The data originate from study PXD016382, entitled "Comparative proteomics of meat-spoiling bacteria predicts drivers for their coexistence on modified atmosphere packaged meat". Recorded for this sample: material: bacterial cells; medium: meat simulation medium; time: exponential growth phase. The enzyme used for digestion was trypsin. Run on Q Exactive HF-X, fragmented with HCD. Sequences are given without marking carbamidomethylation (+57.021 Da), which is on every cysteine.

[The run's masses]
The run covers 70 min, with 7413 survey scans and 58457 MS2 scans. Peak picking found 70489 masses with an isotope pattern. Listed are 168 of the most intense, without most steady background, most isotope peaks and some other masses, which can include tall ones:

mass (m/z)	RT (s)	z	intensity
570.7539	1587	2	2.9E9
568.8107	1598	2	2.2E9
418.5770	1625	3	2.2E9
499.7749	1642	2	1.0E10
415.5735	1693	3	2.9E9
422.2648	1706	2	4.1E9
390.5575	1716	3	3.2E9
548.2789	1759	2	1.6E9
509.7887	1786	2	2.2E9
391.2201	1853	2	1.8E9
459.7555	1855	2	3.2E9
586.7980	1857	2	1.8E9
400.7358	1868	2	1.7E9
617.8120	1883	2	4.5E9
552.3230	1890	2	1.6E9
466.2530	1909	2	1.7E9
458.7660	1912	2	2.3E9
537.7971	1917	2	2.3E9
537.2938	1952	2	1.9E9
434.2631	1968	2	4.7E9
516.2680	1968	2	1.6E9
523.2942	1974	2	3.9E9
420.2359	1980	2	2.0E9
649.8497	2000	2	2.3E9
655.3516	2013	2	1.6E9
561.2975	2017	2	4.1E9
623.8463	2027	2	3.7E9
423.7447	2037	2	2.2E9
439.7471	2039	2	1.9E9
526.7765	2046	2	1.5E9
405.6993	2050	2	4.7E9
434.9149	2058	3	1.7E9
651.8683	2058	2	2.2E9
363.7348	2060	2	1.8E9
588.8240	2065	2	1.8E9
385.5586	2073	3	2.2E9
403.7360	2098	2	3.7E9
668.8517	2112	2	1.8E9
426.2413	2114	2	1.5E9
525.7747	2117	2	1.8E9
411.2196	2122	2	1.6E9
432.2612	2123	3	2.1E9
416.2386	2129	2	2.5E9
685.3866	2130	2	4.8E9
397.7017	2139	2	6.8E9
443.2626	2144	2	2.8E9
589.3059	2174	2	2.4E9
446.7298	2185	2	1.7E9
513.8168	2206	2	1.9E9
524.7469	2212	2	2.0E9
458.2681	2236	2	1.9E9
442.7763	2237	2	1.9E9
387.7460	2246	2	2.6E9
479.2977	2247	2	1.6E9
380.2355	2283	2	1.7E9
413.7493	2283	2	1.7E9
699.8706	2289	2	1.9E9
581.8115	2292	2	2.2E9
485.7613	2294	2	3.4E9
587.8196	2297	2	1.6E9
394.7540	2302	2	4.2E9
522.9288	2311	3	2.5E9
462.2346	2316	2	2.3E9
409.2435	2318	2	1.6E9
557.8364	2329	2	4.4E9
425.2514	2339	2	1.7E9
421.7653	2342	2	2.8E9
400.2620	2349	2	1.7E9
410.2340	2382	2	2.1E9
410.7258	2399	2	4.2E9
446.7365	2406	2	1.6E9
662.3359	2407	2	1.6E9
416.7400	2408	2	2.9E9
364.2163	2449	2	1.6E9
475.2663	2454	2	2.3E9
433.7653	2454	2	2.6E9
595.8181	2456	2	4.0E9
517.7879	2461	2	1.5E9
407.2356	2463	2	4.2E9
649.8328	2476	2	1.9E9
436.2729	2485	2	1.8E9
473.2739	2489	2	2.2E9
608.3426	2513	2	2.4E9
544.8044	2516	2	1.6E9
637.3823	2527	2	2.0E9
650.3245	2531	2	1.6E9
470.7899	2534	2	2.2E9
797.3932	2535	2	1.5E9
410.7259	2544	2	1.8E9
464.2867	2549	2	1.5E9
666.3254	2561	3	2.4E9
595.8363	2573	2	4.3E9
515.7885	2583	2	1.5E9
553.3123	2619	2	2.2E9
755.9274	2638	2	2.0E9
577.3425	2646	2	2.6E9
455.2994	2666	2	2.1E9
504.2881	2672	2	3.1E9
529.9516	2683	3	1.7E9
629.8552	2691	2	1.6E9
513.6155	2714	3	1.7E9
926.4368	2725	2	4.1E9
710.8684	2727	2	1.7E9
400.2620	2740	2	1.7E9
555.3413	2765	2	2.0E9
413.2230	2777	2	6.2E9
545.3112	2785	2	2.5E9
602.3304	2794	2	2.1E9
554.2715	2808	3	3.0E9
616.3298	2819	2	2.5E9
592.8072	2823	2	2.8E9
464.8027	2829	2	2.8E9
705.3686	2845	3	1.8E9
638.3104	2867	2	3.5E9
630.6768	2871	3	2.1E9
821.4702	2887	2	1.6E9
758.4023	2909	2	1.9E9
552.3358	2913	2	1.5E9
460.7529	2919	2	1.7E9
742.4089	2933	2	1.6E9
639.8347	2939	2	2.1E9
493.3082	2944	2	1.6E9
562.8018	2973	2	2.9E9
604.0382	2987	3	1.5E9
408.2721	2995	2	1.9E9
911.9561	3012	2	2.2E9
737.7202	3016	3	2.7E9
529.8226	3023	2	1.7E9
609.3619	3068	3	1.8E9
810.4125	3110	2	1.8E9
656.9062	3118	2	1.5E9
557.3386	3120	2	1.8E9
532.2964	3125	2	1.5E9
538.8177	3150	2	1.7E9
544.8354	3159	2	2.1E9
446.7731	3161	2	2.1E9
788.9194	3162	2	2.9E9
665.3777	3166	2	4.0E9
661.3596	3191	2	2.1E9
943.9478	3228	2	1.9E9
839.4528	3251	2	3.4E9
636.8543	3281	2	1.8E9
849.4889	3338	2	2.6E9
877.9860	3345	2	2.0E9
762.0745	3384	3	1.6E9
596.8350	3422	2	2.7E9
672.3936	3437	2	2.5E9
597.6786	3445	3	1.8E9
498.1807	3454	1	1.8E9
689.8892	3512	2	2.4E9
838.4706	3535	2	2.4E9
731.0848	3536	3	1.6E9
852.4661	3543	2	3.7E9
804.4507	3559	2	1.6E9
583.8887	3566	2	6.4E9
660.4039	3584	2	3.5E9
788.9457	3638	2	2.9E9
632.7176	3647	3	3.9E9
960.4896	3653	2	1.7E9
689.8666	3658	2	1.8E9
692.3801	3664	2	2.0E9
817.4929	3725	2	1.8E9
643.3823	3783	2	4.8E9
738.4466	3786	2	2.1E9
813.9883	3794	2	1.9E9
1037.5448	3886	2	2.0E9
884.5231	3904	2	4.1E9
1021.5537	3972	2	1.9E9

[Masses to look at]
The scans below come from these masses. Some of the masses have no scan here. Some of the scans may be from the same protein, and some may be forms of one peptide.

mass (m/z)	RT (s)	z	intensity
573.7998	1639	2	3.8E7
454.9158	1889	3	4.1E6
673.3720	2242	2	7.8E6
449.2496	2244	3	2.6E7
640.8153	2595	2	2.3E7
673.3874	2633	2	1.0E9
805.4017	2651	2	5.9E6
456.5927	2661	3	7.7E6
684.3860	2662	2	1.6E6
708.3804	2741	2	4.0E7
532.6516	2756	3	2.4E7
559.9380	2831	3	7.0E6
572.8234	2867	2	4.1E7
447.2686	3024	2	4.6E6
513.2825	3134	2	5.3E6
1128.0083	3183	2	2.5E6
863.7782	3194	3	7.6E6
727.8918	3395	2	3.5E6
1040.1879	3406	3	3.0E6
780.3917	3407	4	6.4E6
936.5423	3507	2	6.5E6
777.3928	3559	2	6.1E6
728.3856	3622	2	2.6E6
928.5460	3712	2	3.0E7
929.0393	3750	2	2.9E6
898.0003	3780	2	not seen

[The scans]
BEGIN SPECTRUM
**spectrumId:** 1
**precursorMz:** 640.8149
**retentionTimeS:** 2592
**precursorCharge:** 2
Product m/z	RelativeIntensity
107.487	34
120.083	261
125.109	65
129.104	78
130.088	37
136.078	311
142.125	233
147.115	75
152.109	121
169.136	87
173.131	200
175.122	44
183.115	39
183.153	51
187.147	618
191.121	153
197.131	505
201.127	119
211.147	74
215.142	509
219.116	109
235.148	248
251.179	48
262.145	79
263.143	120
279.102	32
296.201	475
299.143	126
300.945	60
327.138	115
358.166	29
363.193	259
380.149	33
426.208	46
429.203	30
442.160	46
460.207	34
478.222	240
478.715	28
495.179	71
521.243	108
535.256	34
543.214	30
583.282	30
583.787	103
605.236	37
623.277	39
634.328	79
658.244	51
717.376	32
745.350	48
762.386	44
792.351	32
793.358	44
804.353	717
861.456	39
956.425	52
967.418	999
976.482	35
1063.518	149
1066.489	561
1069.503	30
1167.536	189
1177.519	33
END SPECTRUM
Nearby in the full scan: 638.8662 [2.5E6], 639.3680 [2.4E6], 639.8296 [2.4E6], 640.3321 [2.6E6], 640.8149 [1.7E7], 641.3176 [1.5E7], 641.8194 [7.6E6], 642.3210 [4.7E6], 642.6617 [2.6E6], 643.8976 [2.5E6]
Proposed peptides:
- LTVYYYDTDK 0.99
Fragment matches:
- y1, 147.115
- y2, 262.145
- y3, 363.193
- y4, 478.222
- y6, 804.353
- y7, 967.418
- y8, 1066.489
- y9, 1167.536
- b2, 215.142
- y1-H2O, 129.104
- y1-NH3, 130.088
- y4-H2O, 460.207
- y5-H2O, 623.277
- b2-H2O, 197.131
- b3-H2O, 296.201
- a2, 187.147
- internal TV-CO, 173.131
- internal TV-H2O, 183.115
- internal TV, 201.127
- internal VY-CO, 235.148
- internal VY, 263.143
- internal YD, 279.102
- internal YY-CO, 299.143
- internal YY, 327.138
- internal YDT, 380.149
- internal VYY, 426.208
- internal YDTD, 495.179
- internal YYDT, 543.214
- internal YYYD, 605.236
- imm Y, 136.078

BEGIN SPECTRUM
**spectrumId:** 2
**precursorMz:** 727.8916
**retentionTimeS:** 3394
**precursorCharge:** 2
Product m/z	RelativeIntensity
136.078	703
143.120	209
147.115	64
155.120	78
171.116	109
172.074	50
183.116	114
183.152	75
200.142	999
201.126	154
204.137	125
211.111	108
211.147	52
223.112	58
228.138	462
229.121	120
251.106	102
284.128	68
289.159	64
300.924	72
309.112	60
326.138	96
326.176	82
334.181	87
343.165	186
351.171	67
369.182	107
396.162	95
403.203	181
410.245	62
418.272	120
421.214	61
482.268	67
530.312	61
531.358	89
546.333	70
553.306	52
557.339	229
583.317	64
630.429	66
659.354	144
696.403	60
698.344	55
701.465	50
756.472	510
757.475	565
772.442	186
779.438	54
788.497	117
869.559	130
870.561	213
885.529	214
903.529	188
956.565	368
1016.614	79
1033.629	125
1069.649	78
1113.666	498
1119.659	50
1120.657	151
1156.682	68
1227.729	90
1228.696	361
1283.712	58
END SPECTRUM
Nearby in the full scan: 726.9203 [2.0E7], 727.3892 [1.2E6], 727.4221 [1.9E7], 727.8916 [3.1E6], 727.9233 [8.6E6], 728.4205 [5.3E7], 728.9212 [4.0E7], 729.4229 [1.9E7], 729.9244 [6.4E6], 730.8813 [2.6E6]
Proposed peptides:
- NGNYELYEVLIK 0.60
Fragment matches:
- y1, 147.115
- y10, 1283.712
- b2, 172.074
- imm Y, 136.078

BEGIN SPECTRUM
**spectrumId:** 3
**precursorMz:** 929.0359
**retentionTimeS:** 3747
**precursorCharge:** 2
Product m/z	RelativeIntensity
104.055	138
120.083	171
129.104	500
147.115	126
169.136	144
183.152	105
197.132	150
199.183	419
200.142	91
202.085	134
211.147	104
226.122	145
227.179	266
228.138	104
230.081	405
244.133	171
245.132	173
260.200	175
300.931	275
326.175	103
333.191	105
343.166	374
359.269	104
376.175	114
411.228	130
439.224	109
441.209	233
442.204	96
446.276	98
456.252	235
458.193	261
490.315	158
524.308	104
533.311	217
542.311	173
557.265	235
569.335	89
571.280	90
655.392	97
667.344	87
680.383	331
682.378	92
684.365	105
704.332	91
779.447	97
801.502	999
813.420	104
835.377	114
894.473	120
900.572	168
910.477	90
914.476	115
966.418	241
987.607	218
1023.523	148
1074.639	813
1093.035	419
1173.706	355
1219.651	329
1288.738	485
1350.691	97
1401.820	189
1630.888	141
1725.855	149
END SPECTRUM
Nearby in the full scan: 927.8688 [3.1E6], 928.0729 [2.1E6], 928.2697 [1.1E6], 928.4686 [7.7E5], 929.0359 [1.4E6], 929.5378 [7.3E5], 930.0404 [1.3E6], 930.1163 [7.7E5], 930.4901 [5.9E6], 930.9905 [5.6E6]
Proposed peptides:
- LLN[Deamidated]NLDVSSVPTLMVIK 0.55
- LLNN[Deamidated]LDVSSVPTLMVIK 0.40
Positional isomers that this scan does not fully resolve.
Fragment matches (top candidate):
- y1, 147.115
- y2, 260.200
- y3, 359.269
- y4, 490.315
- y7, 801.502
- y8, 900.572
- y9, 987.607
- y10, 1074.639
- y11, 1173.706
- y12, 1288.738
- y13, 1401.820
- y15, 1630.888
- b2, 227.179
- b4, 456.252
- b5, 569.335
- b6, 684.365
- y1-H2O, 129.104
- b4-NH3, 439.224
- b6-NH3, 667.344
- a2, 199.183
- internal VP-CO, 169.136
- internal VP, 197.132
- internal NL-CO, 200.142
- internal N[Deamidated]N-CO, 202.085
- internal NL, 228.138
- internal N[Deamidated]N, 230.081
- internal LN[Deamidated]N, 343.166
- internal N[Deamidated]NLD, 458.193
- internal PTLMV, 542.311
- internal PTLMVI, 655.392
- imm M, 104.055

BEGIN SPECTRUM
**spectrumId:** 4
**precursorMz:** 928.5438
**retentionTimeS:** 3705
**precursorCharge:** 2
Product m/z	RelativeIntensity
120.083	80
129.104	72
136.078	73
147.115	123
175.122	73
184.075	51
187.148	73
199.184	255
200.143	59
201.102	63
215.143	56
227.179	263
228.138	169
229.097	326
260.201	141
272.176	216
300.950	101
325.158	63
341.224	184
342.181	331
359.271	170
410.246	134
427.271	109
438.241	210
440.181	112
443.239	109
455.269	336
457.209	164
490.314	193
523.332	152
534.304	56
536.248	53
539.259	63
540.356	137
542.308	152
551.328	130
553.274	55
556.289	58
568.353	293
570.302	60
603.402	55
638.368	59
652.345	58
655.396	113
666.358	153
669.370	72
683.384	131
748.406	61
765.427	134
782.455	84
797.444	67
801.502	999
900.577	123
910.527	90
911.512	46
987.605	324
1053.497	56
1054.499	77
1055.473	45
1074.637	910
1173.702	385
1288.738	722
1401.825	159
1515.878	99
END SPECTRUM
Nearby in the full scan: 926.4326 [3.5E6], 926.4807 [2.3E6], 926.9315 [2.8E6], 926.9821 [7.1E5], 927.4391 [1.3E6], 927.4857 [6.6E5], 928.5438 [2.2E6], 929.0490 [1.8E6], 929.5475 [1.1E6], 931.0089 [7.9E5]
Proposed peptides:
- LLNNLDVSSVPTLMVIK 0.99
Fragment matches:
- y1, 147.115
- y2, 260.201
- y3, 359.271
- y4, 490.314
- y5, 603.402
- y7, 801.502
- y8, 900.577
- y9, 987.605
- y10, 1074.637
- y11, 1173.702
- y12, 1288.738
- y13, 1401.825
- y14, 1515.878
- b2, 227.179
- b3, 341.224
- b4, 455.269
- b5, 568.353
- b6, 683.384
- b7, 782.455
- y1-H2O, 129.104
- b4-NH3, 438.241
- b5-NH3, 551.328
- b6-NH3, 666.358
- b7-NH3, 765.427
- a2, 199.184
- a4, 427.271
- a5, 540.356
- internal TL-CO, 187.148
- internal LN-CO, 200.143
- internal NN-CO, 201.102
- internal TL, 215.143
- internal LN, 228.138
- internal NN, 229.097
- internal LNN, 342.181
- internal PTLM, 443.239
- internal NNLD, 457.209
- internal PTLMV, 542.308
- internal PTLMVI, 655.396

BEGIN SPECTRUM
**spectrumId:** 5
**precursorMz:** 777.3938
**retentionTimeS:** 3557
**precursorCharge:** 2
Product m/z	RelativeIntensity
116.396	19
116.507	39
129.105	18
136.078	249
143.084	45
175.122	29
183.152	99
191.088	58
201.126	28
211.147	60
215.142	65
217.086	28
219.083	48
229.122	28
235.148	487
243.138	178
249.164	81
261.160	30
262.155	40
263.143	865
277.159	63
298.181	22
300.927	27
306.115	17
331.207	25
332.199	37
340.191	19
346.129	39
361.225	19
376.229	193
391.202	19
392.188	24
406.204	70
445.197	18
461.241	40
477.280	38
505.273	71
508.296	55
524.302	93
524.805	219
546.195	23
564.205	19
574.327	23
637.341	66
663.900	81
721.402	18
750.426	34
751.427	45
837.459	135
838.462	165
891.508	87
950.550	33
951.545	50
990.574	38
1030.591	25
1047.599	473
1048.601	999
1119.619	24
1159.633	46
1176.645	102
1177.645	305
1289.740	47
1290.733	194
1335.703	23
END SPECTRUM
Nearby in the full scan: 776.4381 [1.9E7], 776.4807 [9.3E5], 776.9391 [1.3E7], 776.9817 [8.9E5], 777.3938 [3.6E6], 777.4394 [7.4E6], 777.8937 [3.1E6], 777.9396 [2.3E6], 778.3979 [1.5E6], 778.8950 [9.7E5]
Proposed peptides:
- SMSEEVIGFIEANK 0.90
Fragment matches:
- y2, 261.160
- y3, 332.199
- y4, 461.241
- y5, 574.327
- y6, 721.402
- y8, 891.508
- y9, 990.574
- y10, 1119.619
- y12, 1335.703
- b2, 219.083
- b3, 306.115
- b5, 564.205
- y1-H2O, 129.105
- b5-H2O, 546.195
- a2, 191.088
Apparently also in the isolation window: VYIEPISLEFVSR (2+), giving y1 175.122, y2 262.155, b2 263.143, y3 361.225, b3 376.229, b4 505.273, y4 508.296, y5 637.341, y6 750.426, y7 837.459, y8 950.550, y9 1047.599, y10 1176.645

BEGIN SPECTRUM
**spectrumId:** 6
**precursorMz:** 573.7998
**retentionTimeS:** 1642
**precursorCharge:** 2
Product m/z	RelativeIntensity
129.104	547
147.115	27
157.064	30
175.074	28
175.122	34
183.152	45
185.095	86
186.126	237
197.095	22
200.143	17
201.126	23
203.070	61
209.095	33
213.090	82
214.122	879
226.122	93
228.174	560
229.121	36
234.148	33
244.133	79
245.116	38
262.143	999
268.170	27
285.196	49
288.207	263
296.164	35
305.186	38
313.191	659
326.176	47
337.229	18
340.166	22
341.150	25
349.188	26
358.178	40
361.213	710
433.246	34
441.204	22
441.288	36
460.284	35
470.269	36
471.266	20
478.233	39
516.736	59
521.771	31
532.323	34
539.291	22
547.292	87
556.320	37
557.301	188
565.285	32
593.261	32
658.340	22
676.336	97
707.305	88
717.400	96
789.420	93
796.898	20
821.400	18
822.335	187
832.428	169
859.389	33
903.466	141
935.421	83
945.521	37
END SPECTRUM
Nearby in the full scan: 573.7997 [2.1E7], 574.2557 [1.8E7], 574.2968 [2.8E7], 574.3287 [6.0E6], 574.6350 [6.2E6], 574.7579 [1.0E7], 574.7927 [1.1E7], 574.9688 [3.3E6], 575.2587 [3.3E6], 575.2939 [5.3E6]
Proposed peptides:
- DKNLEGSDIR 0.90
Fragment matches:
- y1, 175.122
- y2, 288.207
- y5, 547.292
- y6, 676.336
- y7, 789.420
- y8, 903.466
- b2, 244.133
- b3, 358.178
- b4, 471.266
- b8, 859.389
- b2-H2O, 226.122
- b3-H2O, 340.166
- b3-NH3, 341.150
- b9-NH3++, 478.233
- precursor-NH3++, 565.285

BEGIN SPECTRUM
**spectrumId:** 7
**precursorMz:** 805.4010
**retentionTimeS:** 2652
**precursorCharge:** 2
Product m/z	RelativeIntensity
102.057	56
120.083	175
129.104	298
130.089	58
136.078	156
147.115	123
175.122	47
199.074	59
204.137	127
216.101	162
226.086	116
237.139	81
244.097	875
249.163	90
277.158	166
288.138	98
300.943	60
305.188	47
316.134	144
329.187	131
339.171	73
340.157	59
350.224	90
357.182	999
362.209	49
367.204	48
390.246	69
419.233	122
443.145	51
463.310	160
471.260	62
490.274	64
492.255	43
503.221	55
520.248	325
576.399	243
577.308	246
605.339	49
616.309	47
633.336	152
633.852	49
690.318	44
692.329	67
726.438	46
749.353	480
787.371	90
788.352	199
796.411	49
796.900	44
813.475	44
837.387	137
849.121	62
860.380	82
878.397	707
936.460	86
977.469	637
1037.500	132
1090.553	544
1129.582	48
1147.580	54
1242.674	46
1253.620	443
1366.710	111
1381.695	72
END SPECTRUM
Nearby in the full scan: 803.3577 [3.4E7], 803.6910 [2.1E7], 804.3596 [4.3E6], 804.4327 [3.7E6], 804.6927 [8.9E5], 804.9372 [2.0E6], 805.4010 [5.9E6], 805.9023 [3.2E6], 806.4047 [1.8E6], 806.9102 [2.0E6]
Proposed peptides:
- NELYLVEGDSAGGSAK 0.95
Fragment matches:
- y1, 147.115
- y3, 305.188
- y4, 362.209
- y5, 419.233
- y6, 490.274
- y7, 577.308
- y8, 692.329
- y9, 749.353
- y10, 878.397
- y11, 977.469
- y12, 1090.553
- y13, 1253.620
- y14, 1366.710
- b2, 244.097
- b3, 357.182
- b4, 520.248
- b5, 633.336
- y1-H2O, 129.104
- y1-NH3, 130.089
- y10-H2O, 860.380
- b2-H2O, 226.086
- b3-H2O, 339.171
- b3-NH3, 340.157
- b4-NH3, 503.221
- b5-NH3, 616.309
- a2, 216.101
- a3, 329.187
- a4, 492.255
- a5, 605.339
- internal LY-CO, 249.163
- internal LY, 277.158
- internal LYL, 390.246
- imm E, 102.057
- imm Y, 136.078
Apparently also in the isolation window: EDESLTVFNEGNEK (2+), giving y6 690.318, y7 837.387, y8 936.460, y9 1037.500

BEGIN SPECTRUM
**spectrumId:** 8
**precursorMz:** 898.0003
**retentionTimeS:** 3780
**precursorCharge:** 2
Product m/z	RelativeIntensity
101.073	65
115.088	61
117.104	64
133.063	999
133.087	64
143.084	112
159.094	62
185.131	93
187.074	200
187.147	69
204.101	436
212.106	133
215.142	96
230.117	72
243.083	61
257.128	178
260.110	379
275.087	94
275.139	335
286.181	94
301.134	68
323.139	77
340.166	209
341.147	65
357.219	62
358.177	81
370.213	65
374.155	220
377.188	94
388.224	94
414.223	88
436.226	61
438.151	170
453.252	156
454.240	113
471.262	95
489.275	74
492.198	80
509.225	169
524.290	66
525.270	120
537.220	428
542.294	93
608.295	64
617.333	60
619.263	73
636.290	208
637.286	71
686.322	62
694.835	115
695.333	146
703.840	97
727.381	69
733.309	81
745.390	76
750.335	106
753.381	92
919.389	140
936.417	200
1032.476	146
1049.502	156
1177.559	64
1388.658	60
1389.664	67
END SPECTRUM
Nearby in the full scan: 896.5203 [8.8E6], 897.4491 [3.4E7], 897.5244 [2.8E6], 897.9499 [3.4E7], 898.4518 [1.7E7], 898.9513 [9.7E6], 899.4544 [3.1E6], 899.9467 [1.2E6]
Proposed peptides: no reliable match

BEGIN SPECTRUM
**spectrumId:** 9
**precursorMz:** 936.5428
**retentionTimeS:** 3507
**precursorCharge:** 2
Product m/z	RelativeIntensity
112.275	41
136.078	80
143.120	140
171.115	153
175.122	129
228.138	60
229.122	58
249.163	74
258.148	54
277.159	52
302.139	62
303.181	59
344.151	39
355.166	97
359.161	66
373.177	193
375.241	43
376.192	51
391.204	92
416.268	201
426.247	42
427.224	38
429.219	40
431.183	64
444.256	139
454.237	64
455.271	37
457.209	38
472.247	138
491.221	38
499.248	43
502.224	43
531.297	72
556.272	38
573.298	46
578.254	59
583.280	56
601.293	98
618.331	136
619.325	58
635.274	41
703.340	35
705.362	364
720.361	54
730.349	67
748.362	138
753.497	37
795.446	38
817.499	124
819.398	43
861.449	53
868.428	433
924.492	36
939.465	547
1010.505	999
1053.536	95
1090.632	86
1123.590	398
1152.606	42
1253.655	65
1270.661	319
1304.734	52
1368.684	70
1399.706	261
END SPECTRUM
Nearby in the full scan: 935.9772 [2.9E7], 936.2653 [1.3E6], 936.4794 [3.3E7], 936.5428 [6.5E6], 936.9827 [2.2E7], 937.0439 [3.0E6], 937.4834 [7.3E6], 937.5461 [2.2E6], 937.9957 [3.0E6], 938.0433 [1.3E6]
Relative to scan 4, the neutral mass is about 16.00 Da heavier. Shared peaks include scan 4's b4. Shifted by that mass: that scan's y7 to 817.499, y10 to 1090.632, y12 to 1304.734.
Proposed peptides:
- LLNNLDVSSVPTLM[Oxidation]VIK 0.90
Fragment matches:
- y7, 817.499
- y10, 1090.632
- y12, 1304.734
- b4, 455.271
- y7-CH4SO, 753.497
Apparently also in the isolation window: GLSDVEFIAAYSSDLQR (2+), giving b2 171.115, y1 175.122, b3 258.148, y2 303.181, b4 373.177, y3 416.268, b5 472.247, y4 531.297, b6 601.293, y5 618.331, y6 705.362, b7 748.362, b8 861.449, y7 868.428, y8 939.465, y9 1010.505, y10 1123.590, y11 1270.661, y12 1399.706

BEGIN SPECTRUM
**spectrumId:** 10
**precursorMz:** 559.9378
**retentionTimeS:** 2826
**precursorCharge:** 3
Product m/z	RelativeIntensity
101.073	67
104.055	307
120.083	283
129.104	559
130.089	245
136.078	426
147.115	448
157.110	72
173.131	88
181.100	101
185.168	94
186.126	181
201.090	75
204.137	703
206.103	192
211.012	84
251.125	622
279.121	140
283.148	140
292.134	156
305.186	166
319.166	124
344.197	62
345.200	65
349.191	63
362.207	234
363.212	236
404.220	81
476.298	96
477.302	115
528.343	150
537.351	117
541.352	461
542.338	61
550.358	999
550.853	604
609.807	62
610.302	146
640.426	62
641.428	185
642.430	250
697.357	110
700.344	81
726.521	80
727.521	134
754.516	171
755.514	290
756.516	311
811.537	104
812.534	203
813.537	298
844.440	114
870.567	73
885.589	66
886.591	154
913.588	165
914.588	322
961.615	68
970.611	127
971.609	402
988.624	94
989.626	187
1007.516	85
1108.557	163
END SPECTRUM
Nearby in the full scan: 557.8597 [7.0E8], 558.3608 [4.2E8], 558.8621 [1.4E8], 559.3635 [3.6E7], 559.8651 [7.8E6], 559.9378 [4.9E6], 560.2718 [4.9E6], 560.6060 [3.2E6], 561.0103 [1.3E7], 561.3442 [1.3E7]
Proposed peptides:
- MFYQTYFHGVAGEK 0.85
Fragment matches:
- y1, 147.115
- y4, 404.220
- y7++, 349.191
- y8, 844.440
- y9, 1007.516
- y10, 1108.557
- y12++, 700.344
- b2, 279.121
- y1-H2O, 129.104
- y1-NH3, 130.089
- y11-H2O++, 609.807
- y11-NH3++, 610.302
- a2, 251.125
- imm Q, 101.073
- imm M, 104.055
- imm F, 120.083
- imm Y, 136.078

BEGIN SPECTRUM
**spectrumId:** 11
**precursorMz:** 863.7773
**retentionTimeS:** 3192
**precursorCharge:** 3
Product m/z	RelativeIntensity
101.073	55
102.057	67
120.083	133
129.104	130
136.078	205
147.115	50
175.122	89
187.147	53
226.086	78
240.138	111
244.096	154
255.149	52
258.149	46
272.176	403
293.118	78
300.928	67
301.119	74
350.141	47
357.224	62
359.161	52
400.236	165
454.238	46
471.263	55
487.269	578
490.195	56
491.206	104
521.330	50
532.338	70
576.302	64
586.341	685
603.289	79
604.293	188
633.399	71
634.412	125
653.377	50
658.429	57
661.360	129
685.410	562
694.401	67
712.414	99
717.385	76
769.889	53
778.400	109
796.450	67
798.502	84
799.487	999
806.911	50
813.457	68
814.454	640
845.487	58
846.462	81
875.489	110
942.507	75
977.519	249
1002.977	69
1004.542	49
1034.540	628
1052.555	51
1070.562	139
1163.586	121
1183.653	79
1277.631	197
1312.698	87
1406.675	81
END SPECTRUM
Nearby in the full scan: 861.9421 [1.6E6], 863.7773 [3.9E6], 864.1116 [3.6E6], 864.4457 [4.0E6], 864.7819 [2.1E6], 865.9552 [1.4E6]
Proposed peptides:
- EKVNQLTEQLENEGYEVVSQPR 0.99
Fragment matches:
- y1, 175.122
- y2, 272.176
- y3, 400.236
- y4, 487.269
- y5, 586.341
- y6, 685.410
- y7, 814.454
- y8, 977.519
- y9, 1034.540
- y10, 1163.586
- y11, 1277.631
- y12, 1406.675
- b2, 258.149
- b4, 471.263
- b6, 712.414
- b7, 813.457
- b8, 942.507
- b9, 1070.562
- b10, 1183.653
- b11, 1312.698
- b13++, 778.400
- b14++, 806.911
- y2-NH3, 255.149
- y7-H2O, 796.450
- b2-H2O, 240.138
- b4-NH3, 454.238
- b6-H2O, 694.401
- b9-H2O, 1052.555
- a1, 102.057
- internal EN-H2O, 226.086
- internal EN, 244.096
- internal YE, 293.118
- internal NEG, 301.119
- internal EGY, 350.141
- internal TEQ, 359.161
- imm Q, 101.073
- imm Y, 136.078

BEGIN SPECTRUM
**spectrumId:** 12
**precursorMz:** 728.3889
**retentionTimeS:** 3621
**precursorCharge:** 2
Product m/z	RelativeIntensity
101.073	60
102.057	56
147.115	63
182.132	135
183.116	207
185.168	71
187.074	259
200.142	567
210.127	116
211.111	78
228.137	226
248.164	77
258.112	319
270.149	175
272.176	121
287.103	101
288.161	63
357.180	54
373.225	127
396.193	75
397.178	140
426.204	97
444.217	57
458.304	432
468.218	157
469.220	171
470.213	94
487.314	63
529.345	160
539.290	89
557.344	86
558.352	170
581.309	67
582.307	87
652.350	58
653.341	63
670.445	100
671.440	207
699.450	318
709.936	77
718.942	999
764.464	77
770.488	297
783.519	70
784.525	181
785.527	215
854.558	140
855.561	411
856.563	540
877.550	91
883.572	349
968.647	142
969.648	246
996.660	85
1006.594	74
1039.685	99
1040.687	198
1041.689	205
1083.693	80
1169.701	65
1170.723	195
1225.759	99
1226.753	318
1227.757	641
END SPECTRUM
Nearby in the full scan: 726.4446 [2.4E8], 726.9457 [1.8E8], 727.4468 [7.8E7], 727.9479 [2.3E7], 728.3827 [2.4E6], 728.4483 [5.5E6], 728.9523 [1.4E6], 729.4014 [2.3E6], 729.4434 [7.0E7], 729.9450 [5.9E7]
Proposed peptides:
- N[Deamidated]GNYELYEVLIK 0.30
- NGN[Deamidated]YELYEVLIK 0.10
Fragment matches (top candidate):
- y1, 147.115
- y6, 764.464
- y7, 877.550
- y8, 1006.594
- b3, 287.103
- imm E, 102.057

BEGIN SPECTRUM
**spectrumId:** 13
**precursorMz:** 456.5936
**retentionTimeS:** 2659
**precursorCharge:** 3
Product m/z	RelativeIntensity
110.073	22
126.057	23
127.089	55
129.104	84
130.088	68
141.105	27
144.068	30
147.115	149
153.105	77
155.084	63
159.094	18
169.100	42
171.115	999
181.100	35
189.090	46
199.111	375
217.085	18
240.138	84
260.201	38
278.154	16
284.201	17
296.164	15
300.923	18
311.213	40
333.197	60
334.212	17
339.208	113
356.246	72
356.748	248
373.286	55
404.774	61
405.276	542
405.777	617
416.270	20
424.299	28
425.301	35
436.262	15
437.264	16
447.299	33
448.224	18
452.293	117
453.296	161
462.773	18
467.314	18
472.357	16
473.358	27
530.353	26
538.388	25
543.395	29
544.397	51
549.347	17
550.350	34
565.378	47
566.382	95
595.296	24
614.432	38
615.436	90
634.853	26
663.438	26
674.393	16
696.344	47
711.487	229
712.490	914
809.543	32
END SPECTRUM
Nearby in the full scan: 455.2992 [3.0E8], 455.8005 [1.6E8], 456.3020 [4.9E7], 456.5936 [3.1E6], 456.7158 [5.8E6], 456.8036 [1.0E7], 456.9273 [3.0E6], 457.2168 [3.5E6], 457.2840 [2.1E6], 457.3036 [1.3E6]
Proposed peptides:
- VGWTHLAVNVGSK 0.90
Fragment matches:
- y1, 147.115
- y7, 674.393
- y9++, 462.773
- y12++, 634.853
- y1-NH3, 130.088
- a2, 129.104
- imm H, 110.073
- imm W, 159.094

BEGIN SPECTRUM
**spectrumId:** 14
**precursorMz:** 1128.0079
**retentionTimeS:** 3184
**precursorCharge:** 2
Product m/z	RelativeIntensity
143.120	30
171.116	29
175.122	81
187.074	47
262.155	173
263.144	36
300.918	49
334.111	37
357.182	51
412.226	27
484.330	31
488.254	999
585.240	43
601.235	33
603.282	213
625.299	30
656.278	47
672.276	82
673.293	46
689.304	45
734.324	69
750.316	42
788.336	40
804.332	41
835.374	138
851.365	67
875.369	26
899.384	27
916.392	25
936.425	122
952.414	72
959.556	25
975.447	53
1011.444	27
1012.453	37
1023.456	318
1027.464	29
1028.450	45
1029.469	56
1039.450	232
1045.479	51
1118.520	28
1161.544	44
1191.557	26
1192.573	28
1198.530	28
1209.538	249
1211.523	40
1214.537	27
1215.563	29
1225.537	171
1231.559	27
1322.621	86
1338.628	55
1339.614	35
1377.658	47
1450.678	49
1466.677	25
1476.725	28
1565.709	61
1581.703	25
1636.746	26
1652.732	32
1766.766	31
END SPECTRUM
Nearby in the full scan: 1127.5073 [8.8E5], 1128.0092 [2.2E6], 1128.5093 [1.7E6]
Proposed peptides:
- GLGEM[Oxidation]NADQLWSTTMDPESR via the M+1 peak 0.99
Fragment matches:
- y1, 175.122
- y2, 262.155
- y4, 488.254
- y5, 603.282
- y6, 734.324
- y7, 835.374
- y8, 936.425
- y9, 1023.456
- y10, 1209.538
- y11, 1322.621
- y12, 1450.678
- y13, 1565.709
- y14, 1636.746
- b2, 171.116
- b4, 357.182
- b7, 689.304
- b8, 804.332
- b10, 1045.479
- b11, 1231.559
- b16, 1766.766
- b6-NH3, 601.235
- b7-CH4SO, 625.299
- b7-NH3, 672.276
- b10-H2O, 1027.464
- b10-NH3, 1028.450
- b11-NH3, 1214.537
- a2, 143.120
- internal GE, 187.074
- internal GEM[Oxidation], 334.111

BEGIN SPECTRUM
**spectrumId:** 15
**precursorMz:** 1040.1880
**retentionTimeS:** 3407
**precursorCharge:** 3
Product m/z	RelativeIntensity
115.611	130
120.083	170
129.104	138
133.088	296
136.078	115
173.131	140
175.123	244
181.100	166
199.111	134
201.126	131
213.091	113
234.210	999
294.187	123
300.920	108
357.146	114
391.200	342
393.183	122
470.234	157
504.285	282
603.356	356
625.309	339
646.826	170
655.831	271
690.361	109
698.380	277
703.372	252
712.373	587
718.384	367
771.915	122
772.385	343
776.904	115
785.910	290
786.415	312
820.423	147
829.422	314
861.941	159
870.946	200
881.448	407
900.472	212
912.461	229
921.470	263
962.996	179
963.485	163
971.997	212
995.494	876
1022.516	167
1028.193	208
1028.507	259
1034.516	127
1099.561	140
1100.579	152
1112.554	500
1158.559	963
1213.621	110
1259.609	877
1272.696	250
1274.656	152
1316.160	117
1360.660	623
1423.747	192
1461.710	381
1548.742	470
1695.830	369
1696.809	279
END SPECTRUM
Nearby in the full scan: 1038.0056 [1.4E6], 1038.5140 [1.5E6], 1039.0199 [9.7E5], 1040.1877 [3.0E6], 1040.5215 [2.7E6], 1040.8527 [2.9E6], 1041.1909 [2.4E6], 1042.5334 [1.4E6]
Proposed peptides:
- N[Deamidated]GTTLHFKPDPTIFSTTTYNYDVLSER 0.90
Fragment matches:
- y1, 175.123
- y3, 391.200
- y4, 504.285
- y5, 603.356
- y6, 718.384
- y7, 881.448
- y8, 995.494
- y9, 1158.559
- y10, 1259.609
- y11, 1360.660
- y12, 1461.710
- y13, 1548.742
- y22++, 1316.160
- b6, 625.309
- b8, 900.472
- b10, 1112.554
- b12++, 655.831
- b13, 1423.747
- b13++, 712.373
- b14++, 785.910
- b15++, 829.422
- b4-H2O, 357.146
- b5-H2O, 470.234
- b12-H2O++, 646.826
- b13-H2O++, 703.372
- b14-H2O++, 776.904
- b15-H2O++, 820.423
- b16-H2O++, 870.946
- b17-H2O++, 921.470
- b18-H2O++, 971.997
- precursor-NH3+++, 1034.516
- internal LS-CO, 173.131
- internal PT-H2O, 181.100
- internal PT, 199.111
- internal LS, 201.126
- internal PD, 213.091
- imm F, 120.083
- imm Y, 136.078
- b14++ 13C, 786.415

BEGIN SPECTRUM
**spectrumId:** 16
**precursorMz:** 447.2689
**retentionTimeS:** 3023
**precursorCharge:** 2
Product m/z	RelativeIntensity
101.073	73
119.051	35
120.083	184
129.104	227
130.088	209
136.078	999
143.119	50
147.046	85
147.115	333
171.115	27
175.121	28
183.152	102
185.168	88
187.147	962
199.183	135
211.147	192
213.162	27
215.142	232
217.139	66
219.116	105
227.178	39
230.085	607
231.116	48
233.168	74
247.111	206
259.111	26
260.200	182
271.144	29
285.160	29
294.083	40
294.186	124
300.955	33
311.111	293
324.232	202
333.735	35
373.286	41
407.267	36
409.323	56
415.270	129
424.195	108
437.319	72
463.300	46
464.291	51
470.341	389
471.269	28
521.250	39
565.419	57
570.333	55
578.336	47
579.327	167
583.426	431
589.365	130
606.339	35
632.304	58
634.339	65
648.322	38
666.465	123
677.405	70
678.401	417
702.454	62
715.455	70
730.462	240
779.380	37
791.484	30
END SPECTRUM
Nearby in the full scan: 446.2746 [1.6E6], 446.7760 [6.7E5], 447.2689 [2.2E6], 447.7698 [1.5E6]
Proposed peptides:
- YM[Oxidation]LPLIK 0.99
Fragment matches:
- y1, 147.115
- y2, 260.200
- y3, 373.286
- y4, 470.341
- y5, 583.426
- y6, 730.462
- b2, 311.111
- b3, 424.195
- b4, 521.250
- b5, 634.339
- y1-H2O, 129.104
- y1-NH3, 130.088
- y6-CH4SO, 666.465
- b2-CH4SO, 247.111
- b5-CH4SO, 570.333
- a5, 606.339
- precursor-CH4SO++, 415.270
- internal LPL, 324.232
- internal LPLI, 437.319
- internal M[Oxidation]LPL, 471.269
- imm Y, 136.078

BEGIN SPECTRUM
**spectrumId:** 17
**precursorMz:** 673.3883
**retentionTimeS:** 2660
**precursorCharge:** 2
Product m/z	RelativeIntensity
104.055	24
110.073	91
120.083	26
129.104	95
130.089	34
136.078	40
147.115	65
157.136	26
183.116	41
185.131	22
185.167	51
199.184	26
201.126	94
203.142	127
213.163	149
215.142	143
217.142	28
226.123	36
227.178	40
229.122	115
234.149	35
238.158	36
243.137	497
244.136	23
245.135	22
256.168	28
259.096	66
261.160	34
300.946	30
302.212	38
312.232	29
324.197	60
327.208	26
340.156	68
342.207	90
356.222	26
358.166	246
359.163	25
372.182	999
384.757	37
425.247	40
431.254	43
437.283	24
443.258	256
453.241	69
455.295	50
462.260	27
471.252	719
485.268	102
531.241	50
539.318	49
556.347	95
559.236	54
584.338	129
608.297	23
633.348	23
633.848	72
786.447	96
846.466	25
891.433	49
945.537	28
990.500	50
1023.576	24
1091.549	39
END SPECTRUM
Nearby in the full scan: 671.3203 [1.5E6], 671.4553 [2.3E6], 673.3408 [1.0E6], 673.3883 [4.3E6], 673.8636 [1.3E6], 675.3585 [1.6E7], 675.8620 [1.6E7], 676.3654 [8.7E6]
Proposed peptides: no confident match

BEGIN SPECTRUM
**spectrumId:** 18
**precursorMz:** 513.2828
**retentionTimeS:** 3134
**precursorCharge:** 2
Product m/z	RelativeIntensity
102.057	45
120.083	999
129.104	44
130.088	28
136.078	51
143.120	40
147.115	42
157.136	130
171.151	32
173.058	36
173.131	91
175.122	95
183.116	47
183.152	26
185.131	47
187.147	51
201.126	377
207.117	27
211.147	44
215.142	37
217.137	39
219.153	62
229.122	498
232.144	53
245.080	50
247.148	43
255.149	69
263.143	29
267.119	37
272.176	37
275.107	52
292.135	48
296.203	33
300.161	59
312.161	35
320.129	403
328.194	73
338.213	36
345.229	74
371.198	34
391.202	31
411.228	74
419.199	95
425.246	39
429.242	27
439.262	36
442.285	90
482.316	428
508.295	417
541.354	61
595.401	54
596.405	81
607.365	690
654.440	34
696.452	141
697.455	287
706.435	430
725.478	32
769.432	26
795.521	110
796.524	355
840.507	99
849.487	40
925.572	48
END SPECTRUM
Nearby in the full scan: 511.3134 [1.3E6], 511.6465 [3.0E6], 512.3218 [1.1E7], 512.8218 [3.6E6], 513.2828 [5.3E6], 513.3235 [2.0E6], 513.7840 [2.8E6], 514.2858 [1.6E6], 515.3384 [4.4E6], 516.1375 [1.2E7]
Proposed peptides:
- DGFVVYIGR 0.99
Fragment matches:
- y1, 175.122
- y2, 232.144
- y3, 345.229
- y4, 508.295
- y5, 607.365
- y6, 706.435
- b2, 173.058
- b3, 320.129
- b4, 419.199
- a3, 292.135
- a4, 391.202
- internal FV-CO, 219.153
- internal FV, 247.148
- internal VY, 263.143
- imm F, 120.083
- imm Y, 136.078

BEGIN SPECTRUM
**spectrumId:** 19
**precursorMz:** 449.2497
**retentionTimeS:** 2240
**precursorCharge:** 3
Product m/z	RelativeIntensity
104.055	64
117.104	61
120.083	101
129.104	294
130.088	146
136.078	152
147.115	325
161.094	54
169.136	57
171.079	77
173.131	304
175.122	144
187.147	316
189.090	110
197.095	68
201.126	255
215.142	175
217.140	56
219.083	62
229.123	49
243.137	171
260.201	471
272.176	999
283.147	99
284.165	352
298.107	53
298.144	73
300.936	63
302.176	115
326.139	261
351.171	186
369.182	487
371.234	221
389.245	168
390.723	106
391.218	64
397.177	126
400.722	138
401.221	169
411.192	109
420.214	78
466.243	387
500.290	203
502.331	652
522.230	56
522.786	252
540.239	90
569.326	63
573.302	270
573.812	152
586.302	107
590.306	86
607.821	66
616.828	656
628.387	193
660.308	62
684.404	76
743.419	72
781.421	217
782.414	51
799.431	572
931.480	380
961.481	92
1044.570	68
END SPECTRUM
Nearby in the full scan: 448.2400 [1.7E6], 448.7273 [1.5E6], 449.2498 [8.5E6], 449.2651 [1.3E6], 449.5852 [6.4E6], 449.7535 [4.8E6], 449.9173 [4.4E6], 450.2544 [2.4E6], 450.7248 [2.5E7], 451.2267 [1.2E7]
Proposed peptides:
- ISTLMGDKVEPR 0.99
Fragment matches:
- y1, 175.122
- y2, 272.176
- y3, 401.221
- y4, 500.290
- y5, 628.387
- y6, 743.419
- y7++, 400.722
- y8, 931.480
- y8++, 466.243
- y9, 1044.570
- y9++, 522.786
- y11++, 616.828
- b2, 201.126
- b3, 302.176
- y11-H2O++, 607.821
- b3-H2O, 284.165
- a2, 173.131
- internal ST-CO, 161.094
- internal ST-H2O, 171.079
- internal TL-CO, 187.147
- internal ST, 189.090
- internal TL, 215.142
- internal VE, 229.123
- imm M, 104.055

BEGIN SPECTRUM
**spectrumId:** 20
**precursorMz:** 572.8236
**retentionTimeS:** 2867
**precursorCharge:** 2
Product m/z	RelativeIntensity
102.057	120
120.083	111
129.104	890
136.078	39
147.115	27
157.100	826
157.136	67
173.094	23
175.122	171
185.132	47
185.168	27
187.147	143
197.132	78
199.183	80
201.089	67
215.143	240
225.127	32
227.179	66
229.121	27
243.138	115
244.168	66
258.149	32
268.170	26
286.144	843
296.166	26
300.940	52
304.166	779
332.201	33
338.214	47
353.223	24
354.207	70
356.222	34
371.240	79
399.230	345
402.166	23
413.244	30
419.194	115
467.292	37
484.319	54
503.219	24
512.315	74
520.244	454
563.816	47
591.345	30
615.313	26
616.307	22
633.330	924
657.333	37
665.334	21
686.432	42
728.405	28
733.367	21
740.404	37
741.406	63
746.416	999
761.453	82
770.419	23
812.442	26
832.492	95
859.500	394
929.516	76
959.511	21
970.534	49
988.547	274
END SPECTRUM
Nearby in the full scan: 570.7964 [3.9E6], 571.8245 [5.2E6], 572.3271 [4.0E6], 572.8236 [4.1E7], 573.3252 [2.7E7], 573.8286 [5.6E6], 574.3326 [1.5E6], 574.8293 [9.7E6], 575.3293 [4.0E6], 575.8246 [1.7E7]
Proposed peptides:
- GVEIILTDER 0.99
Fragment matches:
- y1, 175.122
- y2, 304.166
- y3, 419.194
- y4, 520.244
- y5, 633.330
- y6, 746.416
- y7, 859.500
- y8, 988.547
- b2, 157.100
- b3, 286.144
- b4, 399.230
- b5, 512.315
- y3-NH3, 402.166
- y4-NH3, 503.219
- y5-H2O, 615.313
- y5-NH3, 616.307
- y6-H2O, 728.405
- y8-H2O, 970.534
- a2, 129.104
- a3, 258.149
- a5, 484.319
- precursor-H2O++, 563.816
- internal LT-CO, 187.147
- internal LT-H2O, 197.132
- internal II-CO, 199.183
- internal LT, 215.143
- internal EI-H2O, 225.127
- internal II, 227.179
- internal VE, 229.121
- internal EI, 243.138
- internal EII-H2O, 338.214
- internal EII, 356.222
- imm E, 102.057

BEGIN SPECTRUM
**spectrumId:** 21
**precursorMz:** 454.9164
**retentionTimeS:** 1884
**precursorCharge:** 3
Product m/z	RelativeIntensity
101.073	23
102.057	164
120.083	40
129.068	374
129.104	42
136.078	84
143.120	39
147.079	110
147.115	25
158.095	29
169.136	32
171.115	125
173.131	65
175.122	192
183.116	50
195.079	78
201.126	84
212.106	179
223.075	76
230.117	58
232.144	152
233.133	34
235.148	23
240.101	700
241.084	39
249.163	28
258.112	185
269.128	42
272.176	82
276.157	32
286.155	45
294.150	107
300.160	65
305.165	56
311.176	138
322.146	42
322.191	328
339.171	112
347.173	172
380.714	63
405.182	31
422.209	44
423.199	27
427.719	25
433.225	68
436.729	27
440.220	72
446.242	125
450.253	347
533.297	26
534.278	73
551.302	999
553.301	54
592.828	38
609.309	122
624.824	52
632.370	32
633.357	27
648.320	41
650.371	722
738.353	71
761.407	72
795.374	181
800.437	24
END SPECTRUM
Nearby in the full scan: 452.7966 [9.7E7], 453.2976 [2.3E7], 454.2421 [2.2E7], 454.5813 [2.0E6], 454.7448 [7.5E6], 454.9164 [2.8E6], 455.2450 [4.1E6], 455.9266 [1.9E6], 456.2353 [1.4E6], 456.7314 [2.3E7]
Proposed peptides:
- ISTLM[Oxidation]GDKVEPR via the M+1 peak 0.50
Fragment matches:
- y1, 175.122
- y2, 272.176
- y7, 800.437
- y11++, 624.824
- b2, 201.126
- y1-NH3, 158.095
- y11-CH4SO++, 592.828
- b2-H2O, 183.116
- a2, 173.131
- imm E, 102.057

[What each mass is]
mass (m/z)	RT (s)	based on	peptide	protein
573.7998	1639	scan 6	DKNLEGSDIR	parE
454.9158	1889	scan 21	ISTLM[Oxidation]GDKVEPR via the M+1 peak (uncertain)	parE, if the peptide is right
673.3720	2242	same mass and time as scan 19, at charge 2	ISTLMGDKVEPR	parE
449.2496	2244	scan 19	ISTLMGDKVEPR	parE
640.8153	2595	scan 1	LTVYYYDTDK	Thioredoxin (A0A1D2KBJ1)
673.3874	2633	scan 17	unlabelled	-
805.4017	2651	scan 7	NELYLVEGDSAGGSAK	parE
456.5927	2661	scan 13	VGWTHLAVNVGSK	yyaH
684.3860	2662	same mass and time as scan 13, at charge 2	VGWTHLAVNVGSK	yyaH
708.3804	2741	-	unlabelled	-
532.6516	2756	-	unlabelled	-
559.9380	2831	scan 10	MFYQTYFHGVAGEK	yyaH
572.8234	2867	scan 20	GVEIILTDER	parE
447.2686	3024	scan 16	YM[Oxidation]LPLIK	parE
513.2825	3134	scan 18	DGFVVYIGR	Thioredoxin (A0A1D2KBJ1)
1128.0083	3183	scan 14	GLGEM[Oxidation]NADQLWSTTMDPESR via the M+1 peak	parE
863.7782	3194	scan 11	EKVNQLTEQLENEGYEVVSQPR	yyaH
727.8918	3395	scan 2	NGNYELYEVLIK (uncertain)	TetR/AcrR family transcriptional regulator (A0A1D2KM50), if the peptide is right
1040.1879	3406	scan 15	N[Deamidated]GTTLHFKPDPTIFSTTTYNYDVLSER	parE
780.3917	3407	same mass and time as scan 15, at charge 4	N[Deamidated]GTTLHFKPDPTIFSTTTYNYDVLSER	parE
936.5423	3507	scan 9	LLNNLDVSSVPTLM[Oxidation]VIK	Thioredoxin (A0A1D2KBJ1)
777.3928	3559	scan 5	SMSEEVIGFIEANK	TetR/AcrR family transcriptional regulator (A0A1D2KM50)
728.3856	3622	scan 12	N[Deamidated]GNYELYEVLIK (only a guess)	TetR/AcrR family transcriptional regulator (A0A1D2KM50), if the peptide is right
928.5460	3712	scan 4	LLNNLDVSSVPTLMVIK	Thioredoxin (A0A1D2KBJ1)
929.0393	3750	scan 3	LLN[Deamidated]NLDVSSVPTLMVIK (site uncertain)	Thioredoxin (A0A1D2KBJ1)
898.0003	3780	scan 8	unlabelled	-

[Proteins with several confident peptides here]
- Scans 1, 3, 4, 9 and 18: 3 peptides of Thioredoxin (CNY62_03835, A0A1D2KBJ1). These scans cover residues 54-62, 84-93 and 105-121 of its 149 residues.
- Scans 6, 7, 14, 15, 16, 19 and 20: 7 peptides of DNA topoisomerase 4 subunit B (parE, A0A1D2L0P2). These scans cover residues 165-191, 201-210, 308-317, 423-438, 521-527, 578-597 and 614-625 of its 659 residues. Scan 21 may belong here too.
- Scans 10, 11 and 13: 3 peptides of Glyoxalase (yyaH, A0A1D2LC77). These scans cover residues 18-31 and 70-104 of its 127 residues.